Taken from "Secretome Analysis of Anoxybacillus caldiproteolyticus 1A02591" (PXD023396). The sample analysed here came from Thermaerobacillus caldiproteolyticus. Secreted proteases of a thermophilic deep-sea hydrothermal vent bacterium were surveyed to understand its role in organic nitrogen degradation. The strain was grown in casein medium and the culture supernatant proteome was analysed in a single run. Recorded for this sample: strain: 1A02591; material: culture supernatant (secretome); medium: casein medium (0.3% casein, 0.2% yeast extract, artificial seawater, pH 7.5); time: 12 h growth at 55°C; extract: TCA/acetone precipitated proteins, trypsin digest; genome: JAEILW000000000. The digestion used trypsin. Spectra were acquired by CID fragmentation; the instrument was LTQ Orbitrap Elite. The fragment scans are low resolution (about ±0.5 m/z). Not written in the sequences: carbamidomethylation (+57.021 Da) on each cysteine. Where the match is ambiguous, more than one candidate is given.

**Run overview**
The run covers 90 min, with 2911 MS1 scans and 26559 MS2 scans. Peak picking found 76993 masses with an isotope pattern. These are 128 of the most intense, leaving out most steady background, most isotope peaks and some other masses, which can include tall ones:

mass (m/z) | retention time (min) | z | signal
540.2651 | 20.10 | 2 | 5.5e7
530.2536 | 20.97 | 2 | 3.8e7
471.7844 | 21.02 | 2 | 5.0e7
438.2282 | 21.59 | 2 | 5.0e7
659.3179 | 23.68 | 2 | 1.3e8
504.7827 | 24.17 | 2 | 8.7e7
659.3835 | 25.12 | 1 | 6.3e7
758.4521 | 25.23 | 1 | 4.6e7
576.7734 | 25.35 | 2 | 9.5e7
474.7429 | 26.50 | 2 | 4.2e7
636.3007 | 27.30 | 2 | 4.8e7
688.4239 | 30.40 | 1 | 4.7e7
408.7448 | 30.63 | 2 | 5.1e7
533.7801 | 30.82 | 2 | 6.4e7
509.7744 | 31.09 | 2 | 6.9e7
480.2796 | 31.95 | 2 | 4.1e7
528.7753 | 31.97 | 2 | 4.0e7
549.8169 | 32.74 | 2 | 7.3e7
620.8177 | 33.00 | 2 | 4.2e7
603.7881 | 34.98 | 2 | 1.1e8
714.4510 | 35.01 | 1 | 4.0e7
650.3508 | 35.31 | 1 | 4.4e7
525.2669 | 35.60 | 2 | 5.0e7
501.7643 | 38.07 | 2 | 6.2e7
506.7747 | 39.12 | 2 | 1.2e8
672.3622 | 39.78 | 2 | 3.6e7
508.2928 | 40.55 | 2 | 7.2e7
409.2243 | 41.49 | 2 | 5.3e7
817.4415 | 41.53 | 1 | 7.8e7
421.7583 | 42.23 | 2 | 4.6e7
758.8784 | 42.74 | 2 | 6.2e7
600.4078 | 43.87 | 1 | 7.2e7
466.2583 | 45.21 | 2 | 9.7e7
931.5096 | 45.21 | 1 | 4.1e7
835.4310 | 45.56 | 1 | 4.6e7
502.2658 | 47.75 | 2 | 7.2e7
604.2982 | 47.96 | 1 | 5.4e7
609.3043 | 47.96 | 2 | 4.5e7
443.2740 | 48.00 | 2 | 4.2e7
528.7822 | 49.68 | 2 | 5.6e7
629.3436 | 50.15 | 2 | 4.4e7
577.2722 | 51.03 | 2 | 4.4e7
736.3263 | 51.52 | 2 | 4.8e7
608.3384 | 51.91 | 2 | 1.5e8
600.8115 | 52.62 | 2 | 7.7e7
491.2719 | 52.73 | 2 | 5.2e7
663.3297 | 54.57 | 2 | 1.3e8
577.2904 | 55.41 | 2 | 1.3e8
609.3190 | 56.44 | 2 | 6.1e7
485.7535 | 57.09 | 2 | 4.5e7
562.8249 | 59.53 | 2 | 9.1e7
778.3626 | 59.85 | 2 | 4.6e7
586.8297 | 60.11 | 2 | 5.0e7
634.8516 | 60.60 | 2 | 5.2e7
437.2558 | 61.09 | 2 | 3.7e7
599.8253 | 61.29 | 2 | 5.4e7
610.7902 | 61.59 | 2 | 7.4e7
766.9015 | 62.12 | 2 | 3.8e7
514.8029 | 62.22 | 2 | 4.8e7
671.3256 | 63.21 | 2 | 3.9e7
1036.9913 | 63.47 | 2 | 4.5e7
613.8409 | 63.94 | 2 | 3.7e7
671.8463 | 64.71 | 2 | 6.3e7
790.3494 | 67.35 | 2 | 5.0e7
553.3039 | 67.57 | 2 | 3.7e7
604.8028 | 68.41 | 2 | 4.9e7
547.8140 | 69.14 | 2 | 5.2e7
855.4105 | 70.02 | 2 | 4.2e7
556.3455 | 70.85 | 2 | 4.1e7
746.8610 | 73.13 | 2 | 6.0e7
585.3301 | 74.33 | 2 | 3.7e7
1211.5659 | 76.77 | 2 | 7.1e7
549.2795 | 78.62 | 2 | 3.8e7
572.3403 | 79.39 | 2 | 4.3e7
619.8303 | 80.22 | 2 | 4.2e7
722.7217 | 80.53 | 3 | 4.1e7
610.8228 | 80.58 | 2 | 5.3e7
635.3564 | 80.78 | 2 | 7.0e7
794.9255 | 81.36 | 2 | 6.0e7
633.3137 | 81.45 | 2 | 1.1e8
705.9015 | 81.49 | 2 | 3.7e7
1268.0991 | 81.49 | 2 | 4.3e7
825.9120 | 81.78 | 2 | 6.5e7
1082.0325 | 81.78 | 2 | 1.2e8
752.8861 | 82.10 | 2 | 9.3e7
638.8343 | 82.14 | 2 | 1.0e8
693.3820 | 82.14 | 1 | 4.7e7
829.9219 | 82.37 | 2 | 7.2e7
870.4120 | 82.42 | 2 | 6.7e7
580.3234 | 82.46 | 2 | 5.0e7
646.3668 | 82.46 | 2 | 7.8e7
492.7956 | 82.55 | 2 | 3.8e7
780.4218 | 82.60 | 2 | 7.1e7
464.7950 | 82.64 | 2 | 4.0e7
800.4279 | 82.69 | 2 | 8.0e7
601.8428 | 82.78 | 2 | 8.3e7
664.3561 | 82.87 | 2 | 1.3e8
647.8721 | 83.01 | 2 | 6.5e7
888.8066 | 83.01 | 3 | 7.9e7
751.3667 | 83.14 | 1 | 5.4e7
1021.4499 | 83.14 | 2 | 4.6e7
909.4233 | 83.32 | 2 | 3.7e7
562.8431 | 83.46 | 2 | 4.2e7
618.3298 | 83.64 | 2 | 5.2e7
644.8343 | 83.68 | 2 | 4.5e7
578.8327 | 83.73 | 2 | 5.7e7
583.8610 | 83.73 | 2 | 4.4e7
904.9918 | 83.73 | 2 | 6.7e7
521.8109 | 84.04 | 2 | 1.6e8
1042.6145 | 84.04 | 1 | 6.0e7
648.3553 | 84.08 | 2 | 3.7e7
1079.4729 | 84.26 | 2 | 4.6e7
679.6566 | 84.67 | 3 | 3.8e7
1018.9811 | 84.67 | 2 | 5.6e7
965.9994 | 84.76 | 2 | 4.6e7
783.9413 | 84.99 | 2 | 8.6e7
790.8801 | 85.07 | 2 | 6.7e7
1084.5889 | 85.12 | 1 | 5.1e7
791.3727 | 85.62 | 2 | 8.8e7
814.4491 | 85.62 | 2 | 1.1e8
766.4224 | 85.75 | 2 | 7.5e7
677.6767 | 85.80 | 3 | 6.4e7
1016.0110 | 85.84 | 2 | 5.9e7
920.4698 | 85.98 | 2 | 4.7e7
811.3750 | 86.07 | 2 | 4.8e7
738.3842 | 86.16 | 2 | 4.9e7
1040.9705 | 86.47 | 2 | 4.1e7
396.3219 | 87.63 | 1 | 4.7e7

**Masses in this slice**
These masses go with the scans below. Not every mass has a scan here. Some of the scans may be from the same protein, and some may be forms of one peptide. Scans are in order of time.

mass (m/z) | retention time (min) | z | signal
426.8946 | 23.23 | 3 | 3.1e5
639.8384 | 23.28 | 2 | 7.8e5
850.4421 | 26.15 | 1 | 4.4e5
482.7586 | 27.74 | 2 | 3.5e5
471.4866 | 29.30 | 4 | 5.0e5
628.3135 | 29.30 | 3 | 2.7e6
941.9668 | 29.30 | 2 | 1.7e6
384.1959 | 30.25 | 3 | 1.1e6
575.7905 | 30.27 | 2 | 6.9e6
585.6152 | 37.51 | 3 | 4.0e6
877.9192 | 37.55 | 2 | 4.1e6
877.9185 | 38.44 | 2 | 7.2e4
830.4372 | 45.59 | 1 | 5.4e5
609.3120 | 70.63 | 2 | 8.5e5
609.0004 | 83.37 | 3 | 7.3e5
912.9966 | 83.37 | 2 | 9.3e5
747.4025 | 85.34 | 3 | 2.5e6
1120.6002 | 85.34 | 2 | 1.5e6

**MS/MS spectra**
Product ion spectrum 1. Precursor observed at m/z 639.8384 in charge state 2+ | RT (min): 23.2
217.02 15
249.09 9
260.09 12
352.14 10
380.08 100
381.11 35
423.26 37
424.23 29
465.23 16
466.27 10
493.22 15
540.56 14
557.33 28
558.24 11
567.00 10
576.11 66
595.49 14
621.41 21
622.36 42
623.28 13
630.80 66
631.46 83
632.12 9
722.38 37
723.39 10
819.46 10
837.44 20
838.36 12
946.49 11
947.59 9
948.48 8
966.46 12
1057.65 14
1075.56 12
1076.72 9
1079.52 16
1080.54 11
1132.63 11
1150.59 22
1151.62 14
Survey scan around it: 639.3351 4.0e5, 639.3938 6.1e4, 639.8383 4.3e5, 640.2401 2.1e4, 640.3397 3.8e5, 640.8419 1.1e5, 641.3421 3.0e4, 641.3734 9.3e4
Top hit: KALEDGGFKEGK
How sure: very strong
Could also be: none found
Labelled peaks:
576.11 → y11^2
630.80 → parent-H2O^2
722.38 → y7
557.33 → b5
1150.59 → y11
837.44 → y8
1079.52 → y10
540.56 → y10^2
1151.62 → y11 iso1
838.36 → y8 iso1
966.46 → y9
1075.56 → b10
1132.63 → b11
1080.54 → y10 iso1
946.49 → b9
558.24 → b5 iso1
819.46 → y8-H2O
567.00 → b11^2 or y11-H2O^2
723.39 → y7 iso1
1076.72 → b10 iso1

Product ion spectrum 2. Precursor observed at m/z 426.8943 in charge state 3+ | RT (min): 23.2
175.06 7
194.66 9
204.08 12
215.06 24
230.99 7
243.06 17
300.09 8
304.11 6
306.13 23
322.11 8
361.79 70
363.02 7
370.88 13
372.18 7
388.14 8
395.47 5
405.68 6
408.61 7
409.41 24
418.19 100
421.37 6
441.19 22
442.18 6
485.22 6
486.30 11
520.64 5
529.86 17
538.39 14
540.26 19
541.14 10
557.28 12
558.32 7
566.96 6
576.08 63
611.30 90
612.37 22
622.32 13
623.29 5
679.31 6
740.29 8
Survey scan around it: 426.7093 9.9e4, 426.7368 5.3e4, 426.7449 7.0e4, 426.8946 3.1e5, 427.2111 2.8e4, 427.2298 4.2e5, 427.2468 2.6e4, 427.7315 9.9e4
Top hit: KALEDGGFKEGK
How sure: very strong
Could also be: none found
Labelled peaks:
361.79 → y7^2
576.08 → y11^2
540.26 → y10^2 or b5-NH3
538.39 → b10^2
204.08 → y2
557.28 → b5

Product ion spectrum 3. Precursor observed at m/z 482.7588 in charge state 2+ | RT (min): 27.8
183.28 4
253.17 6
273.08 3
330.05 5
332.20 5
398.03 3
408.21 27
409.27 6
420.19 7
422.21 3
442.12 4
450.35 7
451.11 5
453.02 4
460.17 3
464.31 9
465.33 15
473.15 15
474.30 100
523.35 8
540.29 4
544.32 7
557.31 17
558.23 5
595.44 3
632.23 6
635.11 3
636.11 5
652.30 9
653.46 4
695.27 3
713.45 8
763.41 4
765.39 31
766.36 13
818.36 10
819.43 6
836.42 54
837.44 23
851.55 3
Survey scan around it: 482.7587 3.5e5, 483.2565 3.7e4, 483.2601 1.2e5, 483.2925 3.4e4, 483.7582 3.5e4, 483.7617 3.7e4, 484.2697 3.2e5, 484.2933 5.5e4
Compared with scan 1, this peptide measures about 314.16 Da lighter. The peaks in common include scan 1's b5. Shifted by that mass: scan 1's b11 to 818.36 (b8 here), y7 to 408.21 (y4 here), y8 to 523.35 (y5 here), y9 to 652.30 (y6 here), y10 to 765.39 (y7 here).
Top hit: KALEDGGFK
How sure: very strong
Could also be: none found
Labelled peaks:
836.42 → y8
765.39 → y7
408.21 → y4
837.44 → y8 iso1
557.31 → b5
766.36 → y7 iso1
818.36 → b8
652.30 → y6
523.35 → y5
409.27 → y4 iso1
558.23 → b5 iso1
540.29 → b5-NH3

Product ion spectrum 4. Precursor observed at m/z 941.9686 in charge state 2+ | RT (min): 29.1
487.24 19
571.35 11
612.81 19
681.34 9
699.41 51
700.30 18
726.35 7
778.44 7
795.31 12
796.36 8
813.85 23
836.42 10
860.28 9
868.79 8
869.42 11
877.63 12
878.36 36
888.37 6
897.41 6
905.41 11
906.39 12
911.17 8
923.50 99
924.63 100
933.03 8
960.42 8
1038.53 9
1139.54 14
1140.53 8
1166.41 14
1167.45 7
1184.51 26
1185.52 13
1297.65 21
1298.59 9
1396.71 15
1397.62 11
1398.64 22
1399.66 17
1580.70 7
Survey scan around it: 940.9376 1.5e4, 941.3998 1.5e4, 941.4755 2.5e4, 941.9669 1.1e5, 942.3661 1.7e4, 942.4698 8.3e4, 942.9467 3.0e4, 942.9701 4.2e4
Top hit: AGENITGTTDSHPDAIRK
How sure: very strong
Could also be: none found
Labelled peaks:
923.50 → y8
699.41 → y6
878.36 → y16^2
1184.51 → b12
1398.64 → y13
1297.65 → y12
487.24 → y4
700.30 → y6 iso1
1399.66 → y13 iso1
1396.71 → b14
1166.41 → b12-H2O
1139.54 → y10
1185.52 → b12 iso1
906.39 → y17^2 or y8-NH3
1397.62 → b14 iso1
905.41 → y8-H2O
836.42 → y7
1298.59 → y12 iso1
681.34 → y6-H2O
1038.53 → y9
1140.53 → y10 iso1
960.42 → b10
933.03 → parent-H2O^2
1580.70 → b16
726.35 → b8-H2O
897.41 → y17-H2O^2

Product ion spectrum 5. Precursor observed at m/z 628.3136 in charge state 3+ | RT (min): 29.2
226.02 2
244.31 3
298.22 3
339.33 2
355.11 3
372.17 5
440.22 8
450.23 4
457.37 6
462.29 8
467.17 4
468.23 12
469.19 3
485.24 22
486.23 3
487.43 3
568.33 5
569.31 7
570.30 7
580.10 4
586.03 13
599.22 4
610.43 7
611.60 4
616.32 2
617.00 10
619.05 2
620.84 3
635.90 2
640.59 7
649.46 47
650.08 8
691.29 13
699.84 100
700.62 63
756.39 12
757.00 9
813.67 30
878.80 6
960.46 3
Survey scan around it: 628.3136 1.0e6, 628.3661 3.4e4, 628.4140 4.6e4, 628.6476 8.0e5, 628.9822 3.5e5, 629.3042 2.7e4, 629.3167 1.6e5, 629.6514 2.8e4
Top hit: AGENITGTTDSHPDAIRK
How sure: very strong
Could also be: none found
Labelled peaks:
699.84 → y13^2
649.46 → y12^2
813.67 → y15^2
485.24 → b5
691.29 → y13-H2O^2 or y13-NH3^2
586.03 → y16^3 or b6
468.23 → b5-NH3
756.39 → y14^2
462.29 → y8^2
570.30 → y10^2
569.31 → b6-NH3
372.17 → b4
568.33 → b6-H2O
620.84 → y11^2
244.31 → y4^2
960.46 → b10
487.43 → y4
486.23 → b5 iso1
355.11 → b4-NH3
469.19 → b5-NH3 iso1

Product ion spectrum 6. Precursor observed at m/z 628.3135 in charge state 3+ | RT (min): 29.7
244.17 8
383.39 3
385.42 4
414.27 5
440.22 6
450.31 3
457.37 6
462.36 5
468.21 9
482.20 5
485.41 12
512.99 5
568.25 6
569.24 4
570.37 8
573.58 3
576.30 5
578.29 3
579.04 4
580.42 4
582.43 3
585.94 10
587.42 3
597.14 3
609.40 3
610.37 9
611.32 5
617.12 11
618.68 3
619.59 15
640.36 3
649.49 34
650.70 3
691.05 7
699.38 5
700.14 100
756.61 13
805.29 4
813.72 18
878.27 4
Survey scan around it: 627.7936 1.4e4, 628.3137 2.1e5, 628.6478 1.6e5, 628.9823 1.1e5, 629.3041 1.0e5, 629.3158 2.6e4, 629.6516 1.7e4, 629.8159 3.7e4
The same precursor as scan 5. Shared peaks include that scan's b5, y4^2, y10^2, y12^2, y13^2, y14^2 and y15^2.
Top hit: AGENITGTTDSHPDAIRK
How sure: very strong
Could also be: none found
Labelled peaks:
700.14 → y13^2
649.49 → y12^2
813.72 → y15^2
756.61 → y14^2
485.41 → b5
585.94 → y16^3
468.21 → b5-NH3
244.17 → y4^2
570.37 → y10^2
568.25 → b6-H2O
699.38 → y6

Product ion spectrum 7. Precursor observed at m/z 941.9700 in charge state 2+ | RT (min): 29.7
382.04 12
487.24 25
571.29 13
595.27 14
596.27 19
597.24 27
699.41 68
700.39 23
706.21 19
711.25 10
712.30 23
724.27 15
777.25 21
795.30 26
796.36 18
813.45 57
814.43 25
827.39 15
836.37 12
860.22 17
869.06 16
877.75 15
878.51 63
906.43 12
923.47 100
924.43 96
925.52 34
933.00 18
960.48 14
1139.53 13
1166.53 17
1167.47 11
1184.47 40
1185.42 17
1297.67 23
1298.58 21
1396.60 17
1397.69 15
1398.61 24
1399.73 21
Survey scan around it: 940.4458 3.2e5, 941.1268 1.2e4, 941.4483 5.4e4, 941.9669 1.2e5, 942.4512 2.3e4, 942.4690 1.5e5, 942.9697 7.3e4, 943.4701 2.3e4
The same precursor as scan 4. Shared peaks include scan 4's b14, y4, y6, y7, y8, y10, y12 and y13.
Top hit: AGENITGTTDSHPDAIRK
How sure: very strong
Could also be: none found
Labelled peaks:
923.47 → y8
699.41 → y6
813.45 → y15^2
1184.47 → b12
487.24 → y4
1398.61 → y13
1297.67 → y12
700.39 → y6 iso1
1399.73 → y13 iso1
1298.58 → y12 iso1
933.00 → parent-H2O^2
1185.42 → b12 iso1
1396.60 → b14
1166.53 → b12-H2O
869.06 → b17^2 or y16-H2O^2
827.39 → b9-H2O
1397.69 → b14 iso1
960.48 → b10
1139.53 → y10
906.43 → y8-NH3 or y17^2
836.37 → y7

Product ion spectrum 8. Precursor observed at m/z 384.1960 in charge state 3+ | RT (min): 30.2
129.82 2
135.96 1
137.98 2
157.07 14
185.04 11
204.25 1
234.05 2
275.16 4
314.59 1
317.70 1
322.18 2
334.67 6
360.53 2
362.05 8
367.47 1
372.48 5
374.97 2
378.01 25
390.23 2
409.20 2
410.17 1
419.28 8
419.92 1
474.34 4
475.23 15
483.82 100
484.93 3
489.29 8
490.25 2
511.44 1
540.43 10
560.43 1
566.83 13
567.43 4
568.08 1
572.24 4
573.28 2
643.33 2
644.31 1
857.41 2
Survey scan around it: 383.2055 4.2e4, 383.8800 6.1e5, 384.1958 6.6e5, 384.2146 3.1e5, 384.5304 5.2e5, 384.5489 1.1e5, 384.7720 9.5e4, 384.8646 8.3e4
Top hit: ALEDGGFKEGK
How sure: very strong
Could also be: none found
Labelled peaks:
483.82 → y9^2
157.07 → a2
185.04 → b2
540.43 → y10^2
419.28 → y8^2
362.05 → y7^2
474.34 → b9^2

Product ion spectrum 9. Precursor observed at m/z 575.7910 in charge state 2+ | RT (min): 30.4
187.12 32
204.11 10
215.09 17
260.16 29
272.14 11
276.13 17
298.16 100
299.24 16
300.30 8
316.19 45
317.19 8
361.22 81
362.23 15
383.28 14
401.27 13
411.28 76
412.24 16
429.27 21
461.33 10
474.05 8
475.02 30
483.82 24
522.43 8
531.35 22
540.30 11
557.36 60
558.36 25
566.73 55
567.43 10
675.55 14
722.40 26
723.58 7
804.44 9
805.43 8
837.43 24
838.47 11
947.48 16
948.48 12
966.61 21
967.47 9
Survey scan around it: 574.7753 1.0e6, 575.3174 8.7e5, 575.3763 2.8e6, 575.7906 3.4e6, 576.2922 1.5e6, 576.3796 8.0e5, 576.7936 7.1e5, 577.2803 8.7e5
Against scan 1, this peptide measures about 128.09 Da lighter. Recurring here: that scan's y7, y8, y9 and y10^2. Moved by the same mass: scan 1's b5 to 429.27 (b4 here), b10 to 947.48 (b9 here).
Top hit: ALEDGGFKEGK
How sure: very strong
Could also be: none found
Labelled peaks:
411.28 → b4-H2O
566.73 → parent-H2O^2
316.19 → y3-NH3
187.12 → y2-NH3
722.40 → y7
483.82 → y9^2
837.43 → y8
531.35 → y10-H2O^2
966.61 → y9
429.27 → b4
947.48 → b9
412.24 → b4-H2O iso1
401.27 → a4
838.47 → y8 iso1
540.30 → y10^2
461.33 → y4
204.11 → y2
967.47 → y9 iso1
723.58 → y7 iso1

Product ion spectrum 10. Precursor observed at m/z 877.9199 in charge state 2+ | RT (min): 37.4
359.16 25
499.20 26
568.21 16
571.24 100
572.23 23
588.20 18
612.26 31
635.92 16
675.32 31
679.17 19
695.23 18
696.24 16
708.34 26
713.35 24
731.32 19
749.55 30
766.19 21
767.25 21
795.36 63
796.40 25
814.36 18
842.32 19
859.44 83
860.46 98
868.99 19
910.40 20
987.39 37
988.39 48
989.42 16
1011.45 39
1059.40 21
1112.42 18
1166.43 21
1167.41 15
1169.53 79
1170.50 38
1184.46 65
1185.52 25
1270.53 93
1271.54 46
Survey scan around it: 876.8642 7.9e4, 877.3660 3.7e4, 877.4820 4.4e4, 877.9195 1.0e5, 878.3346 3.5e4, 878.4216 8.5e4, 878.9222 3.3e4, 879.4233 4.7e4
Against scan 6, the neutral mass is about 128.09 Da lighter. Shifted by that mass, divided by the ion's charge: scan 6's y6 to 571.24 (y5 here), y13^2 to 635.92 (y12^2 here), y15^2 to 749.55 (y14^2 here).
Top hit: AGENITGTTDSHPDAIR
How sure: very strong
Could also be: none found
Labelled peaks:
571.24 → y5
1270.53 → y12
1169.53 → y11
1184.46 → b12
795.36 → y7
1271.54 → y12 iso1
1011.45 → y9
1170.50 → y11 iso1
749.55 → y14^2
708.34 → y6
796.40 → y7 iso1
1185.52 → b12 iso1
359.16 → y3
572.23 → y5 iso1
1166.43 → b12-H2O
910.40 → y8
868.99 → parent-H2O^2
842.32 → y16^2
814.36 → y15^2
1112.42 → y10
635.92 → y12^2
568.21 → b6-H2O

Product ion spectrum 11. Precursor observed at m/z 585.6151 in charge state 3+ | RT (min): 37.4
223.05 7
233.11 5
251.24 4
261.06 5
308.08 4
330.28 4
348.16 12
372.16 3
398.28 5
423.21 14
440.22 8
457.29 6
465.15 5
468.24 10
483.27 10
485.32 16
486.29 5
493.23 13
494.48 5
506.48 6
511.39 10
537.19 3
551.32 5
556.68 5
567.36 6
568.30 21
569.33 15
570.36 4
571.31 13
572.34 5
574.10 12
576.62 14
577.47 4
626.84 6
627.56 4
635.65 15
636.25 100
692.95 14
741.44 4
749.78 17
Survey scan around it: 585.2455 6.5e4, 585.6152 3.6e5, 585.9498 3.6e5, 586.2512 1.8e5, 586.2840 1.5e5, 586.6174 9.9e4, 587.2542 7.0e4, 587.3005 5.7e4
The same neutral mass as scan 10, at another charge and at about the same time. Shared peaks include that scan's y5, y12^2 and y14^2.
Top hit: AGENITGTTDSHPDAIR
How sure: strong
Could also be: none found
Labelled peaks:
636.25 → y12^2
568.30 → b6-H2O
749.78 → y14^2
485.32 → b5
423.21 → b9^2
571.31 → y5
468.24 → b5-NH3
506.48 → y9^2
486.29 → b5 iso1
572.34 → y5 iso1
372.16 → b4

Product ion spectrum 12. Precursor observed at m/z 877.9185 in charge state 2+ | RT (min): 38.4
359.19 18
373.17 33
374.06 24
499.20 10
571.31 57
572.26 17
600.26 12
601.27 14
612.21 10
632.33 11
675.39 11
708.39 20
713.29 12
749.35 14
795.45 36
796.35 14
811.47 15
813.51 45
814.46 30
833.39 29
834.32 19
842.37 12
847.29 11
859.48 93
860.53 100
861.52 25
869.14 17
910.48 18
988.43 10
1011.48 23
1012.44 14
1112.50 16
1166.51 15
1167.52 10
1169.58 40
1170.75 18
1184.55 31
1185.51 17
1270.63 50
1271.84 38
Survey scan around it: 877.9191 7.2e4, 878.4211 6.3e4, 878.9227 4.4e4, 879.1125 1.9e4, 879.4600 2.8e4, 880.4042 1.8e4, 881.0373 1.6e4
Same precursor as scan 10. Recurring here: that scan's y7, y8, y9, y10, y11, y12, y14^2 and y16^2.
Top hit: AGENITGTTDSHPDAIR
How sure: very strong
Could also be: none found
Labelled peaks:
571.31 → y5
1270.63 → y12
1169.58 → y11
795.45 → y7
1184.55 → b12
833.39 → y16-H2O^2
1011.48 → y9
708.39 → y6
359.19 → y3
910.48 → y8
1170.75 → y11 iso1
572.26 → y5 iso1
869.14 → parent-H2O^2
1185.51 → b12 iso1
1112.50 → y10
1166.51 → b12-H2O
749.35 → y14^2
796.35 → y7 iso1
1012.44 → y9 iso1
842.37 → y16^2

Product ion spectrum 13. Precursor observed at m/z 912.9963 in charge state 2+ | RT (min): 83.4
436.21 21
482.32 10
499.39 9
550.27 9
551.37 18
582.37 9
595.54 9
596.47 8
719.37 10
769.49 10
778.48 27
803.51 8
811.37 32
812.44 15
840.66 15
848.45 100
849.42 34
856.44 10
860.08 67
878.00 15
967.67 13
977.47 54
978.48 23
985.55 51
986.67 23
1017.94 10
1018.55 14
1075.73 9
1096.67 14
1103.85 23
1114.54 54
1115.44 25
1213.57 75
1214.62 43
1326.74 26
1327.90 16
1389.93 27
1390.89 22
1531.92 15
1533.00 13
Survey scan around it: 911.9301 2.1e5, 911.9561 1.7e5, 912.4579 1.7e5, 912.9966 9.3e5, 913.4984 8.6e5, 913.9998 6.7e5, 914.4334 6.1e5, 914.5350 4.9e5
Top hit: IGVTQIVEHPSLDAAFK
How sure: very strong
Could also be: none found
Labelled peaks:
848.45 → y8
1213.57 → y11
1114.54 → y10
977.47 → b9
985.55 → y9
1214.62 → y11 iso1
849.42 → y8 iso1
1389.93 → b13
778.48 → y14^2
1326.74 → y12
1115.44 → y10 iso1
978.48 → b9 iso1
986.67 → y9 iso1
1390.89 → b13 iso1
436.21 → y4
551.37 → y5
1327.90 → y12 iso1
1531.92 → b15
840.66 → b8
1096.67 → y10-H2O
1533.00 → b15 iso1
482.32 → b5-NH3
769.49 → y14-H2O^2
856.44 → y16^2
595.54 → b6-NH3
499.39 → b5

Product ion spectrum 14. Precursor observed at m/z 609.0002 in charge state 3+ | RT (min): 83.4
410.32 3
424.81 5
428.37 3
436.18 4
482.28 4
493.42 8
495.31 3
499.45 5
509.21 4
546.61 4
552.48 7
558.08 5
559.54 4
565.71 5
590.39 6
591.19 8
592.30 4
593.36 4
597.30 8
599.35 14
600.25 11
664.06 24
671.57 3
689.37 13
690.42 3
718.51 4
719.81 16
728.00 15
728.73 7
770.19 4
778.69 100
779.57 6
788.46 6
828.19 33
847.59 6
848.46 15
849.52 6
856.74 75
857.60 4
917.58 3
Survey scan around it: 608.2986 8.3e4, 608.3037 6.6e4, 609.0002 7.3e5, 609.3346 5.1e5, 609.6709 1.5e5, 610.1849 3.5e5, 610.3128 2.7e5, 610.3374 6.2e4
Same neutral mass as scan 13, in a different charge state and at about the same time. Recurring here: that scan's b5, y4, y8, y14^2 and y16^2.
Top hit: IGVTQIVEHPSLDAAFK
How sure: very strong
Could also be: none found
Labelled peaks:
778.69 → y14^2
856.74 → y16^2
828.19 → y15^2
664.06 → y12^2
728.00 → y13^2
848.46 → y8
493.42 → y9^2
849.52 → y8 iso1
499.45 → b5
424.81 → y8^2
436.18 → y4
482.28 → b5-NH3

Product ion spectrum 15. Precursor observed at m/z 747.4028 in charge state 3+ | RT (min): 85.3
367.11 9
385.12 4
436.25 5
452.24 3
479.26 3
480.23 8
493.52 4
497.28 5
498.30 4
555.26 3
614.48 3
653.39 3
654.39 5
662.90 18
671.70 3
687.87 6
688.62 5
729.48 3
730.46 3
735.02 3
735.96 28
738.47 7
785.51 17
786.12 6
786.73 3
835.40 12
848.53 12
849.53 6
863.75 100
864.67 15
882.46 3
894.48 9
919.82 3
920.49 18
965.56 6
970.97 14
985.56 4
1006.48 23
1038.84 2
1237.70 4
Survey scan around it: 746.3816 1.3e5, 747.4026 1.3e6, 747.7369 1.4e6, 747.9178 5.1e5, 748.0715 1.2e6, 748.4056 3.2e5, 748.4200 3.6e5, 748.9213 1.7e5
Top hit: QTATIGVTQIIEHPSLDAAFK
How sure: very strong
Could also be: none found
Labelled peaks:
863.75 → y16^2
1006.48 → y19^2
920.49 → y17^2
785.51 → y14^2
970.97 → y18^2
848.53 → y8
835.40 → y15^2
849.53 → y8 iso1
436.25 → y4
497.28 → b5-H2O
654.39 → b7-NH3
985.56 → y9
493.52 → y9^2
385.12 → b4-NH3
1237.70 → b12-H2O
735.02 → y13^2
653.39 → b7-H2O
614.48 → y11^2
882.46 → b9-H2O

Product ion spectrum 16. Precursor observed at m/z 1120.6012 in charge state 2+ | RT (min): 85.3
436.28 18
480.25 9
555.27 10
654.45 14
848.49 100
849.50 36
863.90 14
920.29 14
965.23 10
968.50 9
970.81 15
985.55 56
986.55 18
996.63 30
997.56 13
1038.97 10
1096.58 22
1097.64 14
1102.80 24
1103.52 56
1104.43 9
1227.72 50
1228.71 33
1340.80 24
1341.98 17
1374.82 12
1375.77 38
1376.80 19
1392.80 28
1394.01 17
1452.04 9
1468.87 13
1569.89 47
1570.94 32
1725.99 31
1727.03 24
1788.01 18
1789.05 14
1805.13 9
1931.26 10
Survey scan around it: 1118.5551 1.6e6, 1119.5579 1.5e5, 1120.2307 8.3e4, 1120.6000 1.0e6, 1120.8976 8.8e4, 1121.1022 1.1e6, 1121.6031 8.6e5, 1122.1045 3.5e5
The same neutral mass as scan 15, in a different charge state and at about the same time. The peaks in common include scan 15's y4, y8, y9, y16^2, y17^2 and y18^2.
Top hit: QTATIGVTQIIEHPSLDAAFK
How sure: very strong
Could also be: none found
Labelled peaks:
848.49 → y8
985.55 → y9
1227.72 → y11
1569.89 → y14
1375.77 → b13-NH3
849.50 → y8 iso1
1228.71 → y11 iso1
1570.94 → y14 iso1
1725.99 → y16
996.63 → b10-NH3
1392.80 → b13
1727.03 → y16 iso1
1340.80 → y12
1096.58 → y10-H2O
1376.80 → b13-NH3 iso1
1788.01 → b17-NH3
986.55 → y9 iso1
436.28 → y4
1341.98 → y12 iso1
970.81 → y18^2
920.29 → y17^2
863.90 → y16^2
1789.05 → b17-NH3 iso1
654.45 → b7-NH3
1097.64 → y10-H2O iso1
997.56 → b10-NH3 iso1
1468.87 → y13
1374.82 → b13-H2O
555.27 → b6-NH3
965.23 → b19-H2O^2
1805.13 → b17
968.50 → y9-NH3

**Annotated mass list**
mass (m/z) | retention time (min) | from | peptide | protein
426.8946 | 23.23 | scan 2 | KALEDGGFKEGK | Putative ABC transport system substrate-binding protein (A0A7W0BY26)
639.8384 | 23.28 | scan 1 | KALEDGGFKEGK | Putative ABC transport system substrate-binding protein (A0A7W0BY26)
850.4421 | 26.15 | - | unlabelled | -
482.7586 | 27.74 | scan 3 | KALEDGGFK | Putative ABC transport system substrate-binding protein (A0A7W0BY26)
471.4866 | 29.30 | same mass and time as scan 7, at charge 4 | AGENITGTTDSHPDAIRK | Putative ABC transport system substrate-binding protein (A0A7W0BY26)
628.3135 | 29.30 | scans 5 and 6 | AGENITGTTDSHPDAIRK | Putative ABC transport system substrate-binding protein (A0A7W0BY26)
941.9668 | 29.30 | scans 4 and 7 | AGENITGTTDSHPDAIRK | Putative ABC transport system substrate-binding protein (A0A7W0BY26)
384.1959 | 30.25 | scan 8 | ALEDGGFKEGK | Putative ABC transport system substrate-binding protein (A0A7W0BY26)
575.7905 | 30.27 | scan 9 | ALEDGGFKEGK | Putative ABC transport system substrate-binding protein (A0A7W0BY26)
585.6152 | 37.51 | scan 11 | AGENITGTTDSHPDAIR | Putative ABC transport system substrate-binding protein (A0A7W0BY26)
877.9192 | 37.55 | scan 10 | AGENITGTTDSHPDAIR | Putative ABC transport system substrate-binding protein (A0A7W0BY26)
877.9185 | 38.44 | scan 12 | AGENITGTTDSHPDAIR | Putative ABC transport system substrate-binding protein (A0A7W0BY26)
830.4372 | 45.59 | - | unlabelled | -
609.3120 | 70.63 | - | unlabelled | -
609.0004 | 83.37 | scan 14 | IGVTQIVEHPSLDAAFK | a variant or close relative of Putative ABC transport system substrate-binding protein (A0A7W0BY26)
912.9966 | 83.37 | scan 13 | IGVTQIVEHPSLDAAFK | a variant or close relative of Putative ABC transport system substrate-binding protein (A0A7W0BY26)
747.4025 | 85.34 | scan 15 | QTATIGVTQIIEHPSLDAAFK | Putative ABC transport system substrate-binding protein (A0A7W0BY26)
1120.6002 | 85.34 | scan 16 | QTATIGVTQIIEHPSLDAAFK | Putative ABC transport system substrate-binding protein (A0A7W0BY26)

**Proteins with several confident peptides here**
- Scans 1, 2, 3, 4, 5, 6, 7, 8, 9, 10, 11, 12, 13, 14, 15 and 16: 7 peptides of Putative ABC transport system substrate-binding protein (HNR31_001954, A0A7W0BY26, Thermaerobacillus caldiproteolyticus) or of its close relatives.